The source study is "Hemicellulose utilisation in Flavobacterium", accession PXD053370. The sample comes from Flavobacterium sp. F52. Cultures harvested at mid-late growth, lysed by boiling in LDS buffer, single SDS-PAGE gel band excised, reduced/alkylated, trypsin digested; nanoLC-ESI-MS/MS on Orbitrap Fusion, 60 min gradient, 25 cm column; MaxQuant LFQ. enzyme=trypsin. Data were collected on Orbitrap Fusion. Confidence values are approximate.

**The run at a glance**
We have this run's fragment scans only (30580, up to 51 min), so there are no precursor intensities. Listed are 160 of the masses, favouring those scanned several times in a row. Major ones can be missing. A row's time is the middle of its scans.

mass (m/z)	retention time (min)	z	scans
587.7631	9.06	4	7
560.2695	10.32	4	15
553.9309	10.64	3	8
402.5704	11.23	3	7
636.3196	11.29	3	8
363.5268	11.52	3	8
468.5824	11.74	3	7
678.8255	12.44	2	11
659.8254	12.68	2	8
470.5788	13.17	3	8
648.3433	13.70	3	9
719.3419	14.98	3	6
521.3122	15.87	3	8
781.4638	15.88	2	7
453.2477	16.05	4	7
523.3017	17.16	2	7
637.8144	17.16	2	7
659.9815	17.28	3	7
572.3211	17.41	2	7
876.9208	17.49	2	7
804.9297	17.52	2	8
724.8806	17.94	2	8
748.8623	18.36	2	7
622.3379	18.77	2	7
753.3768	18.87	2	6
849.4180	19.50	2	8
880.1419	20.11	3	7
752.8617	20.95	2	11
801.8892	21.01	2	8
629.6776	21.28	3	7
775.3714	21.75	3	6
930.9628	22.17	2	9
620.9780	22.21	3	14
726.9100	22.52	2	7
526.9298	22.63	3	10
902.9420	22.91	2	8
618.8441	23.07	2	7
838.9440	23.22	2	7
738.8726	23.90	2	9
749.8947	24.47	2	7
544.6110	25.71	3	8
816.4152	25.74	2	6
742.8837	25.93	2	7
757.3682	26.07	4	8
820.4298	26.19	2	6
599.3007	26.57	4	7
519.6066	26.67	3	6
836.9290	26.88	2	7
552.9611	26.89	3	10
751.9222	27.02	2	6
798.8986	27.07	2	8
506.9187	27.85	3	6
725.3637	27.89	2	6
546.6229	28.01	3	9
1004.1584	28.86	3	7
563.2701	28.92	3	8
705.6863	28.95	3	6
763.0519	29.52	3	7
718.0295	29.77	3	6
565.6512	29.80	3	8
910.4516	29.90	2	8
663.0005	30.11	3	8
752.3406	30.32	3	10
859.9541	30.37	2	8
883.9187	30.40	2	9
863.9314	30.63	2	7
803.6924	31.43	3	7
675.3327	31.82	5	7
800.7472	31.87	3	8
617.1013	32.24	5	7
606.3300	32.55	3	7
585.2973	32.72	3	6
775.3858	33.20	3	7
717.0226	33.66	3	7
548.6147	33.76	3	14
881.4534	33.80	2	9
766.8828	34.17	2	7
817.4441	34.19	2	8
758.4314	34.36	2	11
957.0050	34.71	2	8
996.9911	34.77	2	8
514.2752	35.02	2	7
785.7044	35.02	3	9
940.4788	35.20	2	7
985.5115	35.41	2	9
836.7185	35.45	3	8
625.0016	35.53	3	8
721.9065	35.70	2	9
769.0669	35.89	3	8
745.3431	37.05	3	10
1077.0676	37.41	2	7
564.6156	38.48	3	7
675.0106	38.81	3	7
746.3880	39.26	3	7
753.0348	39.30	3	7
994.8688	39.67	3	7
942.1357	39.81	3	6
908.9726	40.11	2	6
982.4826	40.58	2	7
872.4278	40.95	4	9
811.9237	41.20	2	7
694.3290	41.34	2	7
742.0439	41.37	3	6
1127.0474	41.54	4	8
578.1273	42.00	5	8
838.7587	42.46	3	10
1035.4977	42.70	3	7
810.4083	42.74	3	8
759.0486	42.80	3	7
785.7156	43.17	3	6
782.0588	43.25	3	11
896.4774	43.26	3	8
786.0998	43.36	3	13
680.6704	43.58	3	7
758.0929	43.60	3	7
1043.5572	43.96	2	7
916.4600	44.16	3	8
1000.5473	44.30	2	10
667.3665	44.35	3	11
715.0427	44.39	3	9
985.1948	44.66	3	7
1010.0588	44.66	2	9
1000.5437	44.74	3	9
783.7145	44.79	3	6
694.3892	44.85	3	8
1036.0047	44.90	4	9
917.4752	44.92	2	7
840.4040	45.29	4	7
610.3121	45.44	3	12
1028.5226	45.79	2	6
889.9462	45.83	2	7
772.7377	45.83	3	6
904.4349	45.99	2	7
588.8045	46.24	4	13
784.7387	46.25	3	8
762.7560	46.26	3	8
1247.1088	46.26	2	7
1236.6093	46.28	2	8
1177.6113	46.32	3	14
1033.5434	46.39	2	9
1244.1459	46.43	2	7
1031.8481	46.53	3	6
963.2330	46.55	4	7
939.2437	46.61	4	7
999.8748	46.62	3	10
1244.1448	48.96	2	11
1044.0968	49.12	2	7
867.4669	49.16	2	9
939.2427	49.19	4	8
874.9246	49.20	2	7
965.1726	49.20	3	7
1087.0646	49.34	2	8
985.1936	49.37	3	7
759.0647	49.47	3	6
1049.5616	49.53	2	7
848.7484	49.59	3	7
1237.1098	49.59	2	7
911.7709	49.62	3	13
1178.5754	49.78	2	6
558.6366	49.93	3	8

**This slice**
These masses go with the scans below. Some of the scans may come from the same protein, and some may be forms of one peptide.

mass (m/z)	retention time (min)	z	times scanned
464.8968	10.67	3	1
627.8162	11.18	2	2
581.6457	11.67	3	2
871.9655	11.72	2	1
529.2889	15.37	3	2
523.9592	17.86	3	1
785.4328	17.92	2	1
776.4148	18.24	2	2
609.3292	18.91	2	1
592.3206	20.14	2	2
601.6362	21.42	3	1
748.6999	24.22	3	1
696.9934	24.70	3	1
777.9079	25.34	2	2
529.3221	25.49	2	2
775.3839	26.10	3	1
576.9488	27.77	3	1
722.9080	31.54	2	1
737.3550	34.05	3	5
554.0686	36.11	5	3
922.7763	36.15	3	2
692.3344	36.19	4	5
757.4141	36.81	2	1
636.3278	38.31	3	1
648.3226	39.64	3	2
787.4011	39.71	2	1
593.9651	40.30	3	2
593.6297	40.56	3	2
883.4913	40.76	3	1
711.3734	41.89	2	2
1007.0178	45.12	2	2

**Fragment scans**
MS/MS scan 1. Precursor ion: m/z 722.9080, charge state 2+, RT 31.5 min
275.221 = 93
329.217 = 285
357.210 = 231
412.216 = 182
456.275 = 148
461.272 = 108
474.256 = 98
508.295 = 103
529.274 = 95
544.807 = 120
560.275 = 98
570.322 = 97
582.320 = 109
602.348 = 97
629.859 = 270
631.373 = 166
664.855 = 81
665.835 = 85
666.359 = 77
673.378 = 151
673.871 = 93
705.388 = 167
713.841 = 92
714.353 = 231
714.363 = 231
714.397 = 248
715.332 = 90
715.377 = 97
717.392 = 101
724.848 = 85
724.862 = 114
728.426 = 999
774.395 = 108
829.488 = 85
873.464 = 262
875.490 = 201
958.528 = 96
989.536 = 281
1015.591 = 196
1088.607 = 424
Suggested sequence: VSGIVNFPGLADKK
Chance of being right: 99%
Other contenders: none in contention
Peaks accounted for: 329.217 a4, 357.210 b4, 456.275 b5, 461.272 y4, 544.807 y10 2+, 570.322 b6, 582.320 int. PGLADK, 629.859 y12 2+, 631.373 y6, 664.855 y13-NH3 2+, 673.378 y13 2+, 714.397 prec-NH3 2+, 717.392 b7, 728.426 y7, 875.490 y8, 989.536 y9, 1088.607 y10

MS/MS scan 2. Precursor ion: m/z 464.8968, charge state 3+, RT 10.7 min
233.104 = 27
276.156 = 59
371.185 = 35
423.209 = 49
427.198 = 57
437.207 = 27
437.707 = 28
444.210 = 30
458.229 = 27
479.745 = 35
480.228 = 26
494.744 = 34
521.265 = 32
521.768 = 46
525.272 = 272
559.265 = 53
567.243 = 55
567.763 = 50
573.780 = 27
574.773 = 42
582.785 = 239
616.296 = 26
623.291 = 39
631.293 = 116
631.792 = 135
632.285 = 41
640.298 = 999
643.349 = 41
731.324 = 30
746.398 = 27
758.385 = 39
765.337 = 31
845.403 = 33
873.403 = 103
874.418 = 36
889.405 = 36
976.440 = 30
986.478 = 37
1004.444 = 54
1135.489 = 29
Suggested sequence: IDDKRSEAAMEK
Chance of being right: 99%
Other contenders: none in contention
Protein: Sulfate adenylyltransferase subunit 2 (cysD, A0A1G5AV49, Flavobacterium anhuiense)
Peaks accounted for: 276.156 y2, 427.198 y11 3+, 458.229 b8 2+, 525.272 y9 2+, 559.265 b10 2+, 573.780 y10-H2O 2+, 582.785 y10 2+, 631.293 y11-H2O 2+, 631.792 y11-NH3 2+, 640.298 y11 2+, 765.337 y7, 986.478 b9

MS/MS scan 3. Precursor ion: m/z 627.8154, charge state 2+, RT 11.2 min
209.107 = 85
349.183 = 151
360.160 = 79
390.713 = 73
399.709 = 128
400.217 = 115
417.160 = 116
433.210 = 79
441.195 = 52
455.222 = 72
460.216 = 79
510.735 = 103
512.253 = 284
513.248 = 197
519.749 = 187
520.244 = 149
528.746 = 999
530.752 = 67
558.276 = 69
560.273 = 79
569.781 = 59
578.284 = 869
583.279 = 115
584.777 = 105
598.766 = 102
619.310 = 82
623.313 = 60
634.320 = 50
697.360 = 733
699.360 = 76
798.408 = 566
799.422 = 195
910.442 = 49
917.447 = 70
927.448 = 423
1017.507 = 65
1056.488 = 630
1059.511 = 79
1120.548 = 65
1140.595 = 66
Suggested sequence: VVEETGKYSSR
Chance of being right: 99%
Other contenders: none in contention
Protein: Sulfate adenylyltransferase subunit 2 (cysD, A0A1G5AV49, Flavobacterium anhuiense)
Peaks accounted for: 349.183 y3, 399.709 y7 2+, 417.160 int. EETG, 455.222 y8-H2O 2+, 512.253 y4, 519.749 y9-H2O 2+, 520.244 y9-NH3 2+, 528.746 y9 2+, 558.276 b5, 578.284 y10 2+, 619.310 prec-NH3 2+, 623.313 y5-NH3, 697.360 y6, 798.408 y7, 927.448 y8, 1056.488 y9

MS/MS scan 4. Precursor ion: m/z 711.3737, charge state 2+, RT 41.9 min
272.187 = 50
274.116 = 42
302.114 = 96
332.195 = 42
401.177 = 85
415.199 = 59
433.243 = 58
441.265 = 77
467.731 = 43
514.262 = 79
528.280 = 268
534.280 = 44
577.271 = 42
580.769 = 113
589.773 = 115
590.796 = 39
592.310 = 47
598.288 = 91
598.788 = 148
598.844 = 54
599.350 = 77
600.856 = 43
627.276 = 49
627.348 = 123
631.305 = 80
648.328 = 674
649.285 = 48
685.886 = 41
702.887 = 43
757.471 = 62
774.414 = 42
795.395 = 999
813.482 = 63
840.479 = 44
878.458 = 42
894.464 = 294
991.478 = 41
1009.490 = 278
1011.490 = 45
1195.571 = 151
Suggested sequence: LLWDVFGGTTNAK
Chance of being right: 99%
Other contenders: none in contention
Protein: Nicotinamide phosphoribosyltransferase (BB050_01815, A0AAC9GJ76, Flavobacterium anhuiense)
Peaks accounted for: 274.116 int. WD-CO, 302.114 int. WD, 332.195 y3, 401.177 int. WDV, 415.199 int. LWD, 433.243 y4, 514.262 int. LWDV, 528.280 b4, 589.773 y11-NH3 2+, 598.288 y11 2+, 599.350 a5, 627.348 b5, 631.305 y7-NH3, 648.328 y7, 774.414 b6, 795.395 y8, 894.464 y9, 991.478 y10-H2O, 1009.490 y10, 1195.571 y11

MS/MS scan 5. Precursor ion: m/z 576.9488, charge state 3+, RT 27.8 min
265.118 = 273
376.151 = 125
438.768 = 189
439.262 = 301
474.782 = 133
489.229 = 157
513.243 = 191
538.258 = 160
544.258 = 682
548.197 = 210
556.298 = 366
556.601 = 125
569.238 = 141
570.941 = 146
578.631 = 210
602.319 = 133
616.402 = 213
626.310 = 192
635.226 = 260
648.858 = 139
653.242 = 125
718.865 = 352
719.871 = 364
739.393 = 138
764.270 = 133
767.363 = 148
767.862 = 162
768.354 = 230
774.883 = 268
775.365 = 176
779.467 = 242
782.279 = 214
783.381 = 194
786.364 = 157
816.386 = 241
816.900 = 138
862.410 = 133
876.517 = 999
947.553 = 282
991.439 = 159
Suggested sequence: YEDGTSEAPYDILKK
Chance of being right: 99%
Other contenders: none in contention
Protein: HTH-type transcriptional regulator Xre (xre_1, A0A1G5K861, Flavobacterium anhuiense)
Peaks accounted for: 265.118 a2, 376.151 int. PYD, 438.768 y7 2+, 548.197 b5-H2O, 570.941 prec-H2O 3+, 602.319 int. PYDIL, 616.402 y5, 635.226 b6-H2O, 653.242 b6, 718.865 y13 2+, 764.270 b7-H2O, 774.883 y14-NH3 2+, 779.467 y6, 782.279 b7, 783.381 y14 2+, 876.517 y7, 947.553 y8

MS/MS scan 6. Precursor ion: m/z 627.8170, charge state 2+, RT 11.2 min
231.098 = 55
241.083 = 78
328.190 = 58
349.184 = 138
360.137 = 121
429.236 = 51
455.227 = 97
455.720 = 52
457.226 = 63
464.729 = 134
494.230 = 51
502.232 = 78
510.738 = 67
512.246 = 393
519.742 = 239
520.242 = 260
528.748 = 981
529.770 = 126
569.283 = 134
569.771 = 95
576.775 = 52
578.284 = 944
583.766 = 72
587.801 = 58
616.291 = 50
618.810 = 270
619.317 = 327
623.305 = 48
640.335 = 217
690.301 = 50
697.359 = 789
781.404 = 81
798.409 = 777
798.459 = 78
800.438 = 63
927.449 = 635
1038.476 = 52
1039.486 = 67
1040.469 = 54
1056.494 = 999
The same precursor as scan 3 and at about the same time. Shared peaks include scan 3's y3, y4, y6, y7, y8, y9, y9 2+ and y10 2+.
Suggested sequence: VVEETGKYSSR
Chance of being right: 99%
Other contenders: none in contention
Protein: Sulfate adenylyltransferase subunit 2 (cysD, A0A1G5AV49, Flavobacterium anhuiense)
Peaks accounted for: 231.098 int. ET, 328.190 b3, 349.184 y3, 360.137 int. EET, 429.236 a4, 455.227 y8-H2O 2+, 455.720 y8-NH3 2+, 457.226 b4, 494.230 y4-H2O, 512.246 y4, 519.742 y9-H2O 2+, 520.242 y9-NH3 2+, 528.748 y9 2+, 569.283 y10-H2O 2+, 569.771 y10-NH3 2+, 578.284 y10 2+, 618.810 prec-H2O 2+, 619.317 prec-NH3 2+, 623.305 y5-NH3, 640.335 y5, 697.359 y6, 798.409 y7, 927.449 y8, 1038.476 y9-H2O, 1039.486 y9-NH3, 1056.494 y9

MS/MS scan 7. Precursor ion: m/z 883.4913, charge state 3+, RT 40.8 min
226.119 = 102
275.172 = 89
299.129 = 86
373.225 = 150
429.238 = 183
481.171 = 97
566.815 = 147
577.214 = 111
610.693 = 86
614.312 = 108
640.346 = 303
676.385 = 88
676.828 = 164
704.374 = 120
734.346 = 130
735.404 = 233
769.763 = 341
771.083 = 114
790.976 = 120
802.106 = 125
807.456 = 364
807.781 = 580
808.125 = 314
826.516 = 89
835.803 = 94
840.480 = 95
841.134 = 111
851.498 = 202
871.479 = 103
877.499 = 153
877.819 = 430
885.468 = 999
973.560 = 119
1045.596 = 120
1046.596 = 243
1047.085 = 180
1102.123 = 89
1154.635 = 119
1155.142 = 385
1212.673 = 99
Suggested sequence: EVISQFDKPVLLFSGGKDSITLVR
Chance of being right: 90%
Other contenders: none in contention
Protein: Sulfate adenylyltransferase subunit 2 (cysD, A0A1G5AV49, Flavobacterium anhuiense)
Peaks accounted for: 429.238 b4, 566.815 y11 2+, 640.346 y12 2+, 676.385 b12-H2O 2+, 704.374 b6, 769.763 y21 3+, 807.456 y22 3+, 840.480 y23 3+, 851.498 y16 2+, 877.499 prec-H2O 3+, 877.819 prec-NH3 3+, 1045.596 y10, 1046.596 y19 2+, 1102.123 y20-NH3 2+

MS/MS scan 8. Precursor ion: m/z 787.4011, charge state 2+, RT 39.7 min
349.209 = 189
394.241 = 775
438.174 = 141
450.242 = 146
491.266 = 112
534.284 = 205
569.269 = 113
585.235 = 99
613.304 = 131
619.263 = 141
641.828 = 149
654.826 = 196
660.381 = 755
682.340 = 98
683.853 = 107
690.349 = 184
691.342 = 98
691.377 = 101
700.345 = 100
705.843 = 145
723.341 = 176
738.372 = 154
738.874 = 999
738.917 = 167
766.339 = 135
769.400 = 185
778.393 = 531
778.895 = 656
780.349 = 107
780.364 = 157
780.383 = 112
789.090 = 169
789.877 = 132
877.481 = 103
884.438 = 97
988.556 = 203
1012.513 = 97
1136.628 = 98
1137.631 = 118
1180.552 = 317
Suggested sequence: PPAKPAEWYNATTK
Chance of being right: 99%
Other contenders: none in contention
Peaks accounted for: 349.209 y3, 394.241 b4, 534.284 y5, 569.269 b10-NH3 2+, 613.304 b11 2+, 654.826 y11 2+, 690.349 y12 2+, 691.377 b7, 705.843 b13-NH3 2+, 738.874 y13 2+, 778.393 prec-H2O 2+, 778.895 prec-NH3 2+, 1180.552 y10

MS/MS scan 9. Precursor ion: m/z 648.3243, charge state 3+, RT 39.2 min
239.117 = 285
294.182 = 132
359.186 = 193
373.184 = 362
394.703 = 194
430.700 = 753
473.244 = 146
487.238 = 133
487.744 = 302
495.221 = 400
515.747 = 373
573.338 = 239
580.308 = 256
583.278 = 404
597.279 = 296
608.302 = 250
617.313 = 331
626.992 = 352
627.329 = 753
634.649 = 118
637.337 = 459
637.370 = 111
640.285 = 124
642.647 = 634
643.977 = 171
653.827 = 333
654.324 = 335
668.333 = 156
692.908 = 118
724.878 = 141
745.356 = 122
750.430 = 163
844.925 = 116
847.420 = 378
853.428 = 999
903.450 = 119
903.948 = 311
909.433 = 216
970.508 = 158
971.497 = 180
Suggested sequence: HIEDLHDLGYIPM[+15.9949]VFK
Chance of being right: 99%
Other contenders: none in contention
Protein: Nicotinamide phosphoribosyltransferase (BB050_01815, A0AAC9GJ76, Flavobacterium anhuiense)
Peaks accounted for: 294.182 y2, 373.184 b6 2+, 430.700 b7 2+, 487.238 b8 2+, 495.221 b4, 515.747 b9 2+, 573.338 y5-CH4SO, 580.308 a5, 597.279 b10 2+, 608.302 b5, 626.992 prec-CH4SO 3+, 627.329 prec-CH4SO 3+ iso1, 637.337 y5, 642.647 prec-NH3 3+, 653.827 b11 2+, 654.324 b11 2+ iso1, 668.333 y11 2+, 724.878 y12 2+, 745.356 b6, 750.430 y6, 903.450 y15 2+, 970.508 y8

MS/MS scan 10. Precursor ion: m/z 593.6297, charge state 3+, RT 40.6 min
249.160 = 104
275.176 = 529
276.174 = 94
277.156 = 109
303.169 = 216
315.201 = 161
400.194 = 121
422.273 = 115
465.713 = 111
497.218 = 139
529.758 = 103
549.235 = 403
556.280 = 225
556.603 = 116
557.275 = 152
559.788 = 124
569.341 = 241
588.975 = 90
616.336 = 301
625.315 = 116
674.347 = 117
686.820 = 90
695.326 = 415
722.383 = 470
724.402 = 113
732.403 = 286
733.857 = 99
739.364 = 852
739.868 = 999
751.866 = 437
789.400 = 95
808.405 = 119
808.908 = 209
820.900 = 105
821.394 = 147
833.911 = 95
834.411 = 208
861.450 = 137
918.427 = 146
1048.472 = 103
Suggested sequence: YIIHDFEEYFFKK
Chance of being right: 99%
Other contenders: none in contention
Protein: Nicotinamide phosphoribosyltransferase (BB050_01815, A0AAC9GJ76, Flavobacterium anhuiense)
Peaks accounted for: 249.160 a2, 277.156 b2, 422.273 y3, 569.341 y4, 686.820 y10-NH3 2+, 695.326 y10 2+, 732.403 y5, 751.866 y11 2+, 789.400 b6, 808.405 y12 2+, 808.908 y12 2+ iso1, 861.450 y6, 918.427 b7

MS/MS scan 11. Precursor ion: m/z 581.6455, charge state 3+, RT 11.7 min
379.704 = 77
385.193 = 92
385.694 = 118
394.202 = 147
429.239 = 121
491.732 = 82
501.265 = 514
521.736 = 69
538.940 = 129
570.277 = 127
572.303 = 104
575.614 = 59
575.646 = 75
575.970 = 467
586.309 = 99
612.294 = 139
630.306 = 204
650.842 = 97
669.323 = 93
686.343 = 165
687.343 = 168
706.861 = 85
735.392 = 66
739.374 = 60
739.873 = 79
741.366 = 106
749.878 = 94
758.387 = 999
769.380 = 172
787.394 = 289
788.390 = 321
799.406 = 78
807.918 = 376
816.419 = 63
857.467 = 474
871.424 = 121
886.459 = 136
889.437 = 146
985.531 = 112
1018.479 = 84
Suggested sequence: KVSQENTVVKEPQEK
Chance of being right: 99%
Other contenders: none in contention
Peaks accounted for: 379.704 y6 2+, 385.193 b7-H2O 2+, 394.202 b7 2+, 429.239 y7 2+, 501.265 y4, 572.303 b5, 575.646 prec-H2O 3+, 575.970 prec-NH3 3+, 586.309 y10 2+, 612.294 y5-H2O, 630.306 y5, 650.842 y11 2+, 669.323 b6-NH3, 686.343 b6, 741.366 y6-NH3, 749.878 y13-NH3 2+, 758.387 y13 2+, 769.380 b7-H2O, 787.394 b7, 799.406 y14-NH3 2+, 807.918 y14 2+, 857.467 y7, 886.459 b8, 985.531 b9

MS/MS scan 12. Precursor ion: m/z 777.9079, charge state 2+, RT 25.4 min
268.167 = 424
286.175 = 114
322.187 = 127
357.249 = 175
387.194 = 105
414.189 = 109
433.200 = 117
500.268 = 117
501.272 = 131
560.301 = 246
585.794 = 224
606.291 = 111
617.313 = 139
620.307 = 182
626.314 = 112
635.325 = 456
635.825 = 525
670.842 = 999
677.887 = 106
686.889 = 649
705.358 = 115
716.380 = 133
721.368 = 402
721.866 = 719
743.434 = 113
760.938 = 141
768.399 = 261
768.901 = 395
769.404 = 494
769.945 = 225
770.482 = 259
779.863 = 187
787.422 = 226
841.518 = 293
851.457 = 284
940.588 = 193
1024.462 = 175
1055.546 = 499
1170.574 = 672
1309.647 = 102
Suggested sequence: LTAVDGFYKNEAVK
Chance of being right: 99%
Other contenders: none in contention
Protein: DUF4197 domain-containing protein (BB050_00321, A0AAC9CZ88, Flavobacterium anhuiense)
Peaks accounted for: 268.167 b3-H2O, 286.175 b3, 500.268 b5, 560.301 y5, 585.794 y10 2+, 626.314 y11-H2O 2+, 635.325 y11 2+, 635.825 y11 2+ iso1, 670.842 y12 2+, 721.368 y13 2+, 768.901 prec-H2O 2+, 769.404 prec-NH3 2+, 851.457 y7, 1055.546 y9, 1170.574 y10, 1309.647 b12

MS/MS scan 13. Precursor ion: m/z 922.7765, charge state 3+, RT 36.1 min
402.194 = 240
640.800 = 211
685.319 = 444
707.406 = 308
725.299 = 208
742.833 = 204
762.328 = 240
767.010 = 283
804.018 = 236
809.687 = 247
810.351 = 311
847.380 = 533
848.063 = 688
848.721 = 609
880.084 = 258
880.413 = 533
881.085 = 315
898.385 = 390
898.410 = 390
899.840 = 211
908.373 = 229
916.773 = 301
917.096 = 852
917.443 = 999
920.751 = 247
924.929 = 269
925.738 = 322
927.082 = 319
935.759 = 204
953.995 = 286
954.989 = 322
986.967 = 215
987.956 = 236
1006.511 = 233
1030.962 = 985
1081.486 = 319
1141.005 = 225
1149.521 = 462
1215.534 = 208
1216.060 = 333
Suggested sequence: LILEHTSPDYIDYFHQMSASDRK
Chance of being right: 90%
Other contenders: none in contention
Peaks accounted for: 685.319 y11 2+, 707.406 b6, 742.833 y12 2+, 809.687 y20 3+, 847.380 y21 3+, 916.773 prec-H2O 3+, 917.096 prec-NH3 3+, 986.967 b16 2+, 1006.511 b9, 1141.005 y19-NH3 2+, 1149.521 y19 2+

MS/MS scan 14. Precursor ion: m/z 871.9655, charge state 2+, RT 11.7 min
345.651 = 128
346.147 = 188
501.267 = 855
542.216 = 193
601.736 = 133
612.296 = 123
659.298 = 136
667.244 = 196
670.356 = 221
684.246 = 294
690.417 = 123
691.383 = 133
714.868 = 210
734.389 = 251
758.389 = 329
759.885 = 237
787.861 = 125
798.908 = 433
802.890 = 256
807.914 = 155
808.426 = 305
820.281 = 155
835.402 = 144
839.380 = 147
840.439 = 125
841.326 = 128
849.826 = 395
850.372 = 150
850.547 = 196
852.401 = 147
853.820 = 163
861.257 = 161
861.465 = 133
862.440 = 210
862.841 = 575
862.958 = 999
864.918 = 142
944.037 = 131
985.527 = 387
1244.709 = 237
The same neutral mass as scan 11, in a different charge state and at about the same time. Recurring here: scan 11's b9, y4, y13 2+ and y14 2+.
Suggested sequence: KVSQENTVVKEPQEK
Chance of being right: 99%
Other contenders: none in contention
Peaks accounted for: 501.267 y4, 612.296 y5-H2O, 670.356 b12 2+, 714.868 y12 2+, 734.389 b13 2+, 758.389 y13 2+, 798.908 b14 2+, 807.914 y14 2+, 840.439 y7-NH3, 862.958 prec-H2O 2+, 985.527 b9

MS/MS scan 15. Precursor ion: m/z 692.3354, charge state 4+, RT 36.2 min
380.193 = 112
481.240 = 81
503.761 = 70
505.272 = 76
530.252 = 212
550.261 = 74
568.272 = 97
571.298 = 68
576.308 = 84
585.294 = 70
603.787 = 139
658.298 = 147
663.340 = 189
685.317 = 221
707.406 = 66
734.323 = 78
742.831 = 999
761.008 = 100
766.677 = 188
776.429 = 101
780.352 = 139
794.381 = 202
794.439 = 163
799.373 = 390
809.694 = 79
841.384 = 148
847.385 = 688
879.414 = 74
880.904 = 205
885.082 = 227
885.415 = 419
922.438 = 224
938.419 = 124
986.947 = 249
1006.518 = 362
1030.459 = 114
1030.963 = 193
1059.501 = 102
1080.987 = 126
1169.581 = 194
The same neutral mass as scan 13, in a different charge state and at about the same time. Shared peaks include scan 13's b6, b9, y11 2+, y12 2+, y20 3+ and y21 3+.
Suggested sequence: LILEHTSPDYIDYFHQMSASDRK
Chance of being right: 99%
Other contenders: none in contention
Peaks accounted for: 380.193 int. LEH, 481.240 int. LEHT, 503.761 b9 2+, 505.272 y4, 530.252 y9 2+, 576.308 y5, 585.294 b10 2+, 603.787 y10 2+, 658.298 y16 3+, 663.340 y6, 685.317 y11 2+, 707.406 b6, 734.323 y12-NH3 2+, 742.831 y12 2+, 766.677 y19 3+, 776.429 b7-H2O, 794.381 y7, 794.439 b7, 799.373 y13 2+, 809.694 y20 3+, 847.385 y21 3+, 880.904 y14 2+, 885.082 y22 3+, 885.415 y22 3+ iso1, 922.438 y8, 938.419 y15 2+, 986.947 y16 2+, 1006.518 b9, 1030.459 y17 2+, 1030.963 y17 2+ iso1, 1059.501 y9, 1080.987 y18 2+, 1169.581 b10

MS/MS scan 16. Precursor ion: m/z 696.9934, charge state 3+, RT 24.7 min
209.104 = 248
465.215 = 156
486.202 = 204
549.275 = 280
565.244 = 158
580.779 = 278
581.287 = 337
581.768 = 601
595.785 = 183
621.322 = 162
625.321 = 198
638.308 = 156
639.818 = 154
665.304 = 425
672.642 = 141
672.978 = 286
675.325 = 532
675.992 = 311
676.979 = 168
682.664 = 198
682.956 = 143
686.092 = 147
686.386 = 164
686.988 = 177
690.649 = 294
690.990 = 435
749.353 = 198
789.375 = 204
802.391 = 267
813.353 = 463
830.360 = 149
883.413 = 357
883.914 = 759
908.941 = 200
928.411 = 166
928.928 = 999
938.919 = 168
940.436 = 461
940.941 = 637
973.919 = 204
Suggested sequence: none found

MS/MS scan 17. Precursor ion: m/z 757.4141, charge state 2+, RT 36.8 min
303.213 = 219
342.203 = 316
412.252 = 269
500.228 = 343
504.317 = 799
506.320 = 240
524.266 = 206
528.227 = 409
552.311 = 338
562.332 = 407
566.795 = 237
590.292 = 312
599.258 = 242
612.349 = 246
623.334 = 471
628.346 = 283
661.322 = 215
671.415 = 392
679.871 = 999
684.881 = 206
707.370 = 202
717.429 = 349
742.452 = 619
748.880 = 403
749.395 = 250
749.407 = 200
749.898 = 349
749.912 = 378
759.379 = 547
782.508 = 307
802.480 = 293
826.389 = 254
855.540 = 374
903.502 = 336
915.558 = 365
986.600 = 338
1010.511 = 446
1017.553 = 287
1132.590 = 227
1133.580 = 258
Suggested sequence: TSAMHALNIAPFIK
Chance of being right: 45%
Other contenders: TSAMHAINIAPFIK [45%]
These differ only by I and L, which have the same mass.
Protein: Probable alpha-L-glutamate ligase (rimK, A0A1G5DRW0, Flavobacterium anhuiense)
Fragments explained for the leading candidate: 412.252 int. ALNI, 500.228 a5, 504.317 y4, 528.227 b5, 562.332 y10 2+, 599.258 b6, 671.415 y6-NH3, 802.480 y7, 826.389 b8, 915.558 y8, 986.600 y9, 1010.511 b10

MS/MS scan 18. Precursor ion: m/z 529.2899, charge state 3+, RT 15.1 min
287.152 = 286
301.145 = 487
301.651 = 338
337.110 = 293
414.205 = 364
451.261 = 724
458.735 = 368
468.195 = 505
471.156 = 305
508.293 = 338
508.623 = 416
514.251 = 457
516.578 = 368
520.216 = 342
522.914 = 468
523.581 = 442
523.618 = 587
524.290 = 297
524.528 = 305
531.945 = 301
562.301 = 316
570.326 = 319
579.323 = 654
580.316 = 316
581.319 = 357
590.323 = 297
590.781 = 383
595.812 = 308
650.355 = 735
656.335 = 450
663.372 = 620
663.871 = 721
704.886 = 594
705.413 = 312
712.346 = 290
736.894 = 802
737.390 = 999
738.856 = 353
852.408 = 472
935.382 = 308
Suggested sequence: IM[+15.9949]SVKDHIEEIKK
Chance of being right: 90%
Other contenders: none in contention
Peaks accounted for: 414.205 b7 2+, 523.618 prec-NH3 3+, 570.326 y9 2+, 590.781 b10-H2O 2+, 656.335 b11 2+, 663.372 y11 2+, 663.871 y11 2+ iso1, 736.894 y12 2+, 737.390 y12 2+ iso1

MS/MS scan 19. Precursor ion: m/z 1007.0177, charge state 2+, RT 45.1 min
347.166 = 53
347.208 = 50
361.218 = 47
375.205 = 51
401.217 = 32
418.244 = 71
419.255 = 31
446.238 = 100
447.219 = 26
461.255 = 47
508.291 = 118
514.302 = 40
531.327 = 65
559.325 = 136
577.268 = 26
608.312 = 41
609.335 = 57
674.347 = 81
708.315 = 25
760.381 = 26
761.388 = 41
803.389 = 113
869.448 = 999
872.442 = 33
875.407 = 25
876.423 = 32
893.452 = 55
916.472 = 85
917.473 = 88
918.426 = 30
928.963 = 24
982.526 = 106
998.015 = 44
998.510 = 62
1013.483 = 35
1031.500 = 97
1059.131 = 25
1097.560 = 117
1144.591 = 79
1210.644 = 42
Suggested sequence: GVAFALDELDIPYTFVSR
Chance of being right: 99%
Other contenders: none in contention
Protein: Shikimate dehydrogenase (aroE, A0AAC9D067, Flavobacterium anhuiense)
Peaks accounted for: 347.208 a4, 361.218 y3, 375.205 b4, 418.244 a5, 446.238 b5, 447.219 int. FALD, 508.291 y4, 531.327 a6, 559.325 b6, 609.335 y5, 674.347 b7, 803.389 b8, 869.448 y7, 893.452 y15 2+, 916.472 b9, 917.473 b9 iso1, 928.963 y16 2+, 982.526 y8, 998.015 prec-H2O 2+, 998.510 prec-NH3 2+, 1013.483 b10-H2O, 1031.500 b10, 1097.560 y9, 1144.591 b11, 1210.644 y10

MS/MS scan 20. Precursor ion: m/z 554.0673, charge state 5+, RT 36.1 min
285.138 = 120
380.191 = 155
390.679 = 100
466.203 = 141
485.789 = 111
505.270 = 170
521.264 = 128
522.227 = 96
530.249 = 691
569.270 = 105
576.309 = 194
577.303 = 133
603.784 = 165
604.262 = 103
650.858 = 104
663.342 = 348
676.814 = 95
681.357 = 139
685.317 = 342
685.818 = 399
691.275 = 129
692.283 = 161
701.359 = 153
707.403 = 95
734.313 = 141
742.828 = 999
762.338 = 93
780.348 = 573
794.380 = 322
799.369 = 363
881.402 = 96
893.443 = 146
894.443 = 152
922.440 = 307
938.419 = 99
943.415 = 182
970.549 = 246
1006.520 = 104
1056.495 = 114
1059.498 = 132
The same neutral mass as scan 13, in a different charge state and at about the same time. Recurring here: that scan's b6, b9, y11 2+ and y12 2+.
Suggested sequence: LILEHTSPDYIDYFHQMSASDRK
Chance of being right: 99%
Other contenders: none in contention
Peaks accounted for: 380.191 int. LEH, 505.270 y4, 530.249 y9 2+, 576.309 y5, 603.784 y10 2+, 604.262 int. PDYID, 663.342 y6, 676.814 y11-NH3 2+, 685.317 y11 2+, 685.818 y11 2+ iso1, 707.403 b6, 734.313 y12-NH3 2+, 742.828 y12 2+, 794.380 y7, 799.369 y13 2+, 922.440 y8, 938.419 y15 2+, 1006.520 b9, 1059.498 y9

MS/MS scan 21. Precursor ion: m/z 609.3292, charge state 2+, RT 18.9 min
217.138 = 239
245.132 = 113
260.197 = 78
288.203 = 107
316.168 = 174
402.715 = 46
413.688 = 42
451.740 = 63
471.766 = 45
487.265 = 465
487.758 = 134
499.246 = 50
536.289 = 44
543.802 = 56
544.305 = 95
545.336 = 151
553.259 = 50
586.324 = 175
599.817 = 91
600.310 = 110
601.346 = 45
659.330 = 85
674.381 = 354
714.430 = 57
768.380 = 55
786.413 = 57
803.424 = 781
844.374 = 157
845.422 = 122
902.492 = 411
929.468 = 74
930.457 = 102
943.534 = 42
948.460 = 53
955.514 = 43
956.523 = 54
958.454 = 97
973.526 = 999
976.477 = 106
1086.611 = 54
Suggested sequence: MIAVEEKEIR
Chance of being right: 99%
Other contenders: none in contention
Protein: DUF4197 domain-containing protein (BB050_00321, A0AAC9CZ88, Flavobacterium anhuiense)
Peaks accounted for: 217.138 a2, 245.132 b2, 288.203 y2, 316.168 b3, 487.265 y8 2+, 545.336 y4, 674.381 y5, 803.424 y6, 902.492 y7, 930.457 b8, 955.514 y8-H2O, 973.526 y8, 1086.611 y9

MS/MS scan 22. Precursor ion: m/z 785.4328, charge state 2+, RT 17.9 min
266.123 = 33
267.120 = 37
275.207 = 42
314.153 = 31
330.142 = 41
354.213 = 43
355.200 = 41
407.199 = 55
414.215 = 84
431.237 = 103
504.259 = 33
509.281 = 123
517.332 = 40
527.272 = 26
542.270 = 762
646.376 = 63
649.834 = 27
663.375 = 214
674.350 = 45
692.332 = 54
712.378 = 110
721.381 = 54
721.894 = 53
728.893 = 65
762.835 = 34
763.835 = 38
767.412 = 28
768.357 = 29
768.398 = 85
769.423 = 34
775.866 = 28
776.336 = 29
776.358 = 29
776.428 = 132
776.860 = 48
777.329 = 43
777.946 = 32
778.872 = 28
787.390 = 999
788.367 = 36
Suggested sequence: IMSVKDHIEEIKK
Chance of being right: 99%
Other contenders: none in contention
Peaks accounted for: 275.207 y2, 314.153 b3-H2O, 431.237 b4, 517.332 y4, 527.272 b9 2+, 646.376 y5, 663.375 y11 2+, 674.350 b6, 712.378 b12 2+, 728.893 y12 2+, 776.428 prec-H2O 2+

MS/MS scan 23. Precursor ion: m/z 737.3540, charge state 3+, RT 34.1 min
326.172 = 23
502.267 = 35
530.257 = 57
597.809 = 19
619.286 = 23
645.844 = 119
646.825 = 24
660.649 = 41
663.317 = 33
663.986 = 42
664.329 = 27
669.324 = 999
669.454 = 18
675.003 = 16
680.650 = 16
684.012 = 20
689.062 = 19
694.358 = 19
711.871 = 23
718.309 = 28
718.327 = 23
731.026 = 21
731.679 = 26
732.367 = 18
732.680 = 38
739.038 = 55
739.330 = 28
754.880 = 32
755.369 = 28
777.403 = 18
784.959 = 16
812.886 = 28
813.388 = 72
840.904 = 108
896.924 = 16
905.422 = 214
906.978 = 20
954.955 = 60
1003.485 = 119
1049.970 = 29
Suggested sequence: GFPVEGDSMPPHEDGSIIIGR
Chance of being right: 90%
Other contenders: none in contention
Protein: HTH-type transcriptional regulator Xre (xre_1, A0A1G5K861, Flavobacterium anhuiense)
Peaks accounted for: 326.172 int. PVE, 502.267 a5, 530.257 b5, 645.844 y12 2+, 669.324 y19 3+, 731.679 prec-NH3 3+, 754.880 y14 2+, 840.904 y16 2+, 905.422 y17 2+, 954.955 y18 2+, 1003.485 y19 2+

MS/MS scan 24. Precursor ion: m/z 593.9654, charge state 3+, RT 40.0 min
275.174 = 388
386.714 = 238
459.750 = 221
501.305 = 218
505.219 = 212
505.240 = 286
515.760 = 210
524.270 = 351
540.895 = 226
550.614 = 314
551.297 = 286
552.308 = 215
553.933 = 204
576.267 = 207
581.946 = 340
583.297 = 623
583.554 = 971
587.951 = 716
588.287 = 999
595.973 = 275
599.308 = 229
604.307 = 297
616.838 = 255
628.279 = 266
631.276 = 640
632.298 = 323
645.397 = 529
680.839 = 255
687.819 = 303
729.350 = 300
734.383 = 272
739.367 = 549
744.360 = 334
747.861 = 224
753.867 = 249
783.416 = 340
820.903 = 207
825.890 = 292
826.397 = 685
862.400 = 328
Suggested sequence: KYIIHDFEEYFFK at M+1
Chance of being right: 99%
Other contenders: none in contention
Protein: Nicotinamide phosphoribosyltransferase (BB050_01815, A0AAC9GJ76, Flavobacterium anhuiense)
Peaks accounted for: 501.305 b4-NH3, 587.951 prec-NH3 3+, 588.287 b9 2+, 604.307 y4, 631.276 y9 2+, 687.819 y10 2+, 744.360 y11 2+, 825.890 y12 2+, 826.397 y12 2+ iso1, 862.400 y6

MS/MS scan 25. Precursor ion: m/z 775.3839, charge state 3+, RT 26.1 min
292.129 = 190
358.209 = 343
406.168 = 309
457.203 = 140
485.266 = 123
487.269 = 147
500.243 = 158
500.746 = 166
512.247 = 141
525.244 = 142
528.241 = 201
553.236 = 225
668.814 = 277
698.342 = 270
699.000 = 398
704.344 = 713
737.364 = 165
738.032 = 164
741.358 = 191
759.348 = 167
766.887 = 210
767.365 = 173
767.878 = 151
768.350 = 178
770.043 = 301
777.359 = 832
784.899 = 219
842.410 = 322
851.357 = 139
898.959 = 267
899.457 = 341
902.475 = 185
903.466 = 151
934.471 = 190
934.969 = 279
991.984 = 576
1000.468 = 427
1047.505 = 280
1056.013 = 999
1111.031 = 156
Suggested sequence: NVQDAIDEGKVVEETGKYSSR
Chance of being right: 90%
Other contenders: none in contention
Protein: Sulfate adenylyltransferase subunit 2 (cysD, A0A1G5AV49, Flavobacterium anhuiense)
Peaks accounted for: 457.203 b4, 500.243 a5, 512.247 y4, 528.241 b5, 704.344 y19 3+, 737.364 y20 3+, 784.899 y14 2+, 842.410 y15 2+, 898.959 y16 2+, 899.457 y16 2+ iso1, 934.471 y17 2+, 934.969 y17 2+ iso1, 991.984 y18 2+, 1047.505 y19-NH3 2+, 1056.013 y19 2+

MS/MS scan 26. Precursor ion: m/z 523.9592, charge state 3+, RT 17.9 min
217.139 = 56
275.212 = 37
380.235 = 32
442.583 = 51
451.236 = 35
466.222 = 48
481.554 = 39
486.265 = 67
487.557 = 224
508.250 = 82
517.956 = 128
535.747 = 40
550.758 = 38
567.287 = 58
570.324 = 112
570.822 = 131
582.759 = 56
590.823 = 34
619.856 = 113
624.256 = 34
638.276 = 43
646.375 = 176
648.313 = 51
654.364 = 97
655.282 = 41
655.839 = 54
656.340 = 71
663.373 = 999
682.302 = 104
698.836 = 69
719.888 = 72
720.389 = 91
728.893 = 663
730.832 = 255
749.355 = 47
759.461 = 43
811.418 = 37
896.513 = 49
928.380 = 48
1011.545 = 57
The same neutral mass as scan 22, at another charge and at about the same time. The peaks in common include that scan's y2, y5, y11 2+ and y12 2+.
Suggested sequence: IMSVKDHIEEIKK
Chance of being right: 99%
Other contenders: none in contention
Peaks accounted for: 217.139 a2, 275.212 y2, 380.235 y6 2+, 442.583 y11 3+, 486.265 y12 3+, 517.956 prec-H2O 3+, 570.324 y9 2+, 570.822 y9 2+ iso1, 619.856 y10 2+, 646.375 y5, 654.364 y11-H2O 2+, 656.340 b6-H2O, 663.373 y11 2+, 719.888 y12-H2O 2+, 720.389 y12-NH3 2+, 728.893 y12 2+, 759.461 y6, 811.418 b7, 896.513 y7, 1011.545 y8

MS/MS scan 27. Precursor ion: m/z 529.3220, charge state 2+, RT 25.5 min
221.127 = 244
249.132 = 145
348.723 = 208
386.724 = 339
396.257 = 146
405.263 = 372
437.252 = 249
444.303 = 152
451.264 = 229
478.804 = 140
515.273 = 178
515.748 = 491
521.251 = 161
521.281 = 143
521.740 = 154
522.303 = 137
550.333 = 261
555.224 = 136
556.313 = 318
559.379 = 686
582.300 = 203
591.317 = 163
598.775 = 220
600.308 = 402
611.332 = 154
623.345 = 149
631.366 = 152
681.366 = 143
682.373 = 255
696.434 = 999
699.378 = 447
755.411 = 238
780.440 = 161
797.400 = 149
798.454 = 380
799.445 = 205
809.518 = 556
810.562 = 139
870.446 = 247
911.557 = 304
Suggested sequence: TFIHTVVLK
Chance of being right: 99%
Other contenders: none in contention
Peaks accounted for: 221.127 a2, 348.723 y6 2+, 396.257 y7-H2O 2+, 405.263 y7 2+, 451.264 int. IHTV, 478.804 y8 2+, 559.379 y5, 582.300 b5-H2O, 600.308 b5, 681.366 b6-H2O, 696.434 y6, 699.378 b6, 780.440 b7-H2O, 798.454 b7, 809.518 y7

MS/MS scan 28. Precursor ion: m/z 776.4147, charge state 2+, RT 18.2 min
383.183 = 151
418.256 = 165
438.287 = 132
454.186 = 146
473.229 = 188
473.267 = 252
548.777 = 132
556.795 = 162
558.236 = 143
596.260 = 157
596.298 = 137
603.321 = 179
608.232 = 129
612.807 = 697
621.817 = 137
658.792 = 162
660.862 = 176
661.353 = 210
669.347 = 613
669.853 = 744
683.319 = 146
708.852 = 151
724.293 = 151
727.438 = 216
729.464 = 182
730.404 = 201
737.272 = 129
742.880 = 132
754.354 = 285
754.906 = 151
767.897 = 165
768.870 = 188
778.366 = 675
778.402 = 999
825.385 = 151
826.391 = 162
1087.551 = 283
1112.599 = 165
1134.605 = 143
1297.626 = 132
Suggested sequence: TIIHC[+57.0215]EAPLVDKR
Chance of being right: 99%
Other contenders: none in contention
Protein: Probable alpha-L-glutamate ligase (rimK, A0A1G5DRW0, Flavobacterium anhuiense)
Peaks accounted for: 612.807 y10 2+, 669.347 y11 2+, 669.853 y11 2+ iso1, 727.438 y6, 754.354 b6, 767.897 prec-NH3 2+, 825.385 b7, 1087.551 y9, 1134.605 b10

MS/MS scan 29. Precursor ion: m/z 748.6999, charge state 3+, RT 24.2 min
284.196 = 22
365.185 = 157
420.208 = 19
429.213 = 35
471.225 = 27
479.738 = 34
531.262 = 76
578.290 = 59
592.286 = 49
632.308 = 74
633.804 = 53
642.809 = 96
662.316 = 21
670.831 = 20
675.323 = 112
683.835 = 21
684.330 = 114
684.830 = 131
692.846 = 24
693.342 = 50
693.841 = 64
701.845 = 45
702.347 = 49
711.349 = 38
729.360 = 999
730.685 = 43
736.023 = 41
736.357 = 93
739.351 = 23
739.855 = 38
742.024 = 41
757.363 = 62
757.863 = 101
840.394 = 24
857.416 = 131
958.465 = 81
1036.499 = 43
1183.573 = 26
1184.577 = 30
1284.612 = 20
Suggested sequence: unidentified
Seems to contain ions of: GLIVHQGTDDFTTQPTGNAGGR/3 at m/z 748.03, with 284.196 b3, 531.262 y6, 632.308 y7, 729.360 y8, 857.416 y9, 958.465 y10, 1036.499 b10, 1183.573 b11

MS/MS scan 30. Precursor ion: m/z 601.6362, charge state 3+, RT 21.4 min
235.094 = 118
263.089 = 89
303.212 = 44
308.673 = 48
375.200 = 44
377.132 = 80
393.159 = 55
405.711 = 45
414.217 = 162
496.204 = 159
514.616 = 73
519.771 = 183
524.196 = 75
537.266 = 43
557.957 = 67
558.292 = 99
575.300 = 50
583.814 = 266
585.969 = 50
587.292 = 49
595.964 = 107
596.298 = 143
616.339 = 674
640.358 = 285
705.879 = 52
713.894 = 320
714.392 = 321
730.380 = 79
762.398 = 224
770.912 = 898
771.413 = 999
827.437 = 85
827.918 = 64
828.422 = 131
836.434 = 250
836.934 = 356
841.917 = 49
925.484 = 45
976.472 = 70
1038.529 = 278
Suggested sequence: MMNFIKPNPNPSEKR
Chance of being right: 99%
Other contenders: none in contention
Peaks accounted for: 235.094 a2, 263.089 b2, 303.212 y2, 308.673 y5 2+, 375.200 int. NFI, 377.132 b3, 393.159 int. MNF, 405.711 y7-NH3 2+, 414.217 y7 2+, 496.204 a4, 519.771 y9 2+, 524.196 b4, 537.266 b9 2+, 557.957 y14 3+, 558.292 y14 3+ iso1, 575.300 y10-NH3 2+, 583.814 y10 2+, 595.964 prec-NH3 3+, 596.298 prec-NH3 3+ iso1, 616.339 y5, 640.358 y11 2+, 713.894 y12 2+, 714.392 y12 2+ iso1, 730.380 y6, 762.398 y13-NH3 2+, 770.912 y13 2+, 771.413 y13 2+ iso1, 827.437 y7, 827.918 y14-NH3 2+, 836.434 y14 2+, 836.934 y14 2+ iso1, 976.472 b8, 1038.529 y9

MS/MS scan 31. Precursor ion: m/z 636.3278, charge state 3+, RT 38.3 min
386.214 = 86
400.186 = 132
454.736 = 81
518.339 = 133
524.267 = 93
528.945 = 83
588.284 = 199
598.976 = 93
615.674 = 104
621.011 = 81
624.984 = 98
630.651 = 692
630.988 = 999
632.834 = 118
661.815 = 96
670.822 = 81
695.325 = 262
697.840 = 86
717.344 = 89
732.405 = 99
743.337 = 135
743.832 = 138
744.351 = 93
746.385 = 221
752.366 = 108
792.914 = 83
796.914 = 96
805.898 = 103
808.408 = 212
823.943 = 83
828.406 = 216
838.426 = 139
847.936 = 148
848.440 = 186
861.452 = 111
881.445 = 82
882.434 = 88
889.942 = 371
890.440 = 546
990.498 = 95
Relative to scan 10, the neutral mass is about 128.09 Da heavier. Recurring here: scan 10's y5, y6, y10 2+ and y12 2+.
Suggested sequence: KYIIHDFEEYFFKK
Chance of being right: 90%
Other contenders: none in contention
Protein: Nicotinamide phosphoribosyltransferase (BB050_01815, A0AAC9GJ76, Flavobacterium anhuiense)
Peaks accounted for: 518.339 b4, 588.284 b9 2+, 630.651 prec-NH3 3+, 630.988 prec-NH3 3+ iso1, 695.325 y10 2+, 732.405 y5, 808.408 y12 2+, 861.452 y6, 881.445 y13-NH3 2+, 889.942 y13 2+, 890.440 y13 2+ iso1, 990.498 y7

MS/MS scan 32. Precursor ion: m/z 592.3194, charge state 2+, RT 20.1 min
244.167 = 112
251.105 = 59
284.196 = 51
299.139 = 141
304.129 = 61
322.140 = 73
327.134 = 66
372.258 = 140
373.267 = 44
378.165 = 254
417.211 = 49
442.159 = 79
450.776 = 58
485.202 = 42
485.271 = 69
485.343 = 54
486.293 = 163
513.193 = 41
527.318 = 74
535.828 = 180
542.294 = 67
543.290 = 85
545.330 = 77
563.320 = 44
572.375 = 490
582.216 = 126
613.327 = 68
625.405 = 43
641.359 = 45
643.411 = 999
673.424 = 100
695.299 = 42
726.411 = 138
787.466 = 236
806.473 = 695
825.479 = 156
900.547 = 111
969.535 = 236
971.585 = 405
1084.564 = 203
Suggested sequence: VDYYASIKPK
Chance of being right: 99%
Other contenders: none in contention
Peaks accounted for: 244.167 y2, 299.139 int. YY-CO, 304.129 int. YAS-H2O, 322.140 int. YAS, 327.134 int. YY, 372.258 y3, 378.165 b3, 442.159 int. DYY, 485.202 int. YYAS, 485.271 y8 2+, 485.343 y4, 513.193 int. DYYA, 572.375 y5, 625.405 y6-H2O, 643.411 y6, 806.473 y7, 969.535 y8, 1084.564 y9

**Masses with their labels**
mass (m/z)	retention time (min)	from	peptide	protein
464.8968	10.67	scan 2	IDDKRSEAAMEK	cysD
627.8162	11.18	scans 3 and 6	VVEETGKYSSR	cysD
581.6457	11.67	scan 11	KVSQENTVVKEPQEK	-
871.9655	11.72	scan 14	KVSQENTVVKEPQEK	-
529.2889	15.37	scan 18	IM[+15.9949]SVKDHIEEIKK	-
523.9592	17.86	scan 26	IMSVKDHIEEIKK	-
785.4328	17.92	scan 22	IMSVKDHIEEIKK	-
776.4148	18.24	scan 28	TIIHC[+57.0215]EAPLVDKR	rimK
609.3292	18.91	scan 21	MIAVEEKEIR	DUF4197 domain-containing protein (A0AAC9CZ88)
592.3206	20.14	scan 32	VDYYASIKPK	-
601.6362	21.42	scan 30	MMNFIKPNPNPSEKR	-
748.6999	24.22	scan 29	not assigned	-
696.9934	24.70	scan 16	not assigned	-
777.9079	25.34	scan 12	LTAVDGFYKNEAVK	DUF4197 domain-containing protein (A0AAC9CZ88)
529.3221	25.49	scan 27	TFIHTVVLK	-
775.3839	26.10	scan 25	NVQDAIDEGKVVEETGKYSSR	cysD
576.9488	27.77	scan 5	YEDGTSEAPYDILKK	HTH-type transcriptional regulator Xre (A0A1G5K861)
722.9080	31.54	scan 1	VSGIVNFPGLADKK	-
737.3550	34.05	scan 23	GFPVEGDSMPPHEDGSIIIGR	HTH-type transcriptional regulator Xre (A0A1G5K861)
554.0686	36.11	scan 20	LILEHTSPDYIDYFHQMSASDRK	-
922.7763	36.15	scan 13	LILEHTSPDYIDYFHQMSASDRK	-
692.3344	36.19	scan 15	LILEHTSPDYIDYFHQMSASDRK	-
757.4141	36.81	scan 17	TSAMHALNIAPFIK (I or L uncertain)	rimK
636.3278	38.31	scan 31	KYIIHDFEEYFFKK	Nicotinamide phosphoribosyltransferase (A0AAC9GJ76)
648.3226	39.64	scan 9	HIEDLHDLGYIPM[+15.9949]VFK	Nicotinamide phosphoribosyltransferase (A0AAC9GJ76)
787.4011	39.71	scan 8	PPAKPAEWYNATTK	-
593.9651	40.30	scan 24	KYIIHDFEEYFFK at M+1	Nicotinamide phosphoribosyltransferase (A0AAC9GJ76)
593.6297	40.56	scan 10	YIIHDFEEYFFKK	Nicotinamide phosphoribosyltransferase (A0AAC9GJ76)
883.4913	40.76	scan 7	EVISQFDKPVLLFSGGKDSITLVR	cysD
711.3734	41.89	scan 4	LLWDVFGGTTNAK	Nicotinamide phosphoribosyltransferase (A0AAC9GJ76)
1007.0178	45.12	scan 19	GVAFALDELDIPYTFVSR	aroE

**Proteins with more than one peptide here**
- Scans 2, 3, 6, 7 and 25: 4 peptides of Sulfate adenylyltransferase subunit 2 (cysD, A0A1G5AV49, Flavobacterium anhuiense). These scans cover residues 20-43, 89-109 and 281-292 of its 299 residues.
- Scans 4, 9, 10, 24 and 31: 5 peptides of Nicotinamide phosphoribosyltransferase (BB050_01815, A0AAC9GJ76, Flavobacterium anhuiense). These scans cover residues 53-66, 92-107 and 330-342 of its 489 residues.
- Scans 5 and 23: 2 peptides of HTH-type transcriptional regulator Xre (xre_1, A0A1G5K861, Flavobacterium anhuiense). These scans cover residues 36-50 and 136-156 of its 257 residues.
- Scans 12 and 21: 2 peptides of DUF4197 domain-containing protein (BB050_00321, A0AAC9CZ88, Flavobacterium anhuiense). These scans cover residues 60-73 and 209-218 of its 239 residues.
- Scans 17 and 28: 2 peptides of Probable alpha-L-glutamate ligase (rimK, A0A1G5DRW0, Flavobacterium anhuiense). These scans cover residues 34-47 and 66-78 of its 455 residues.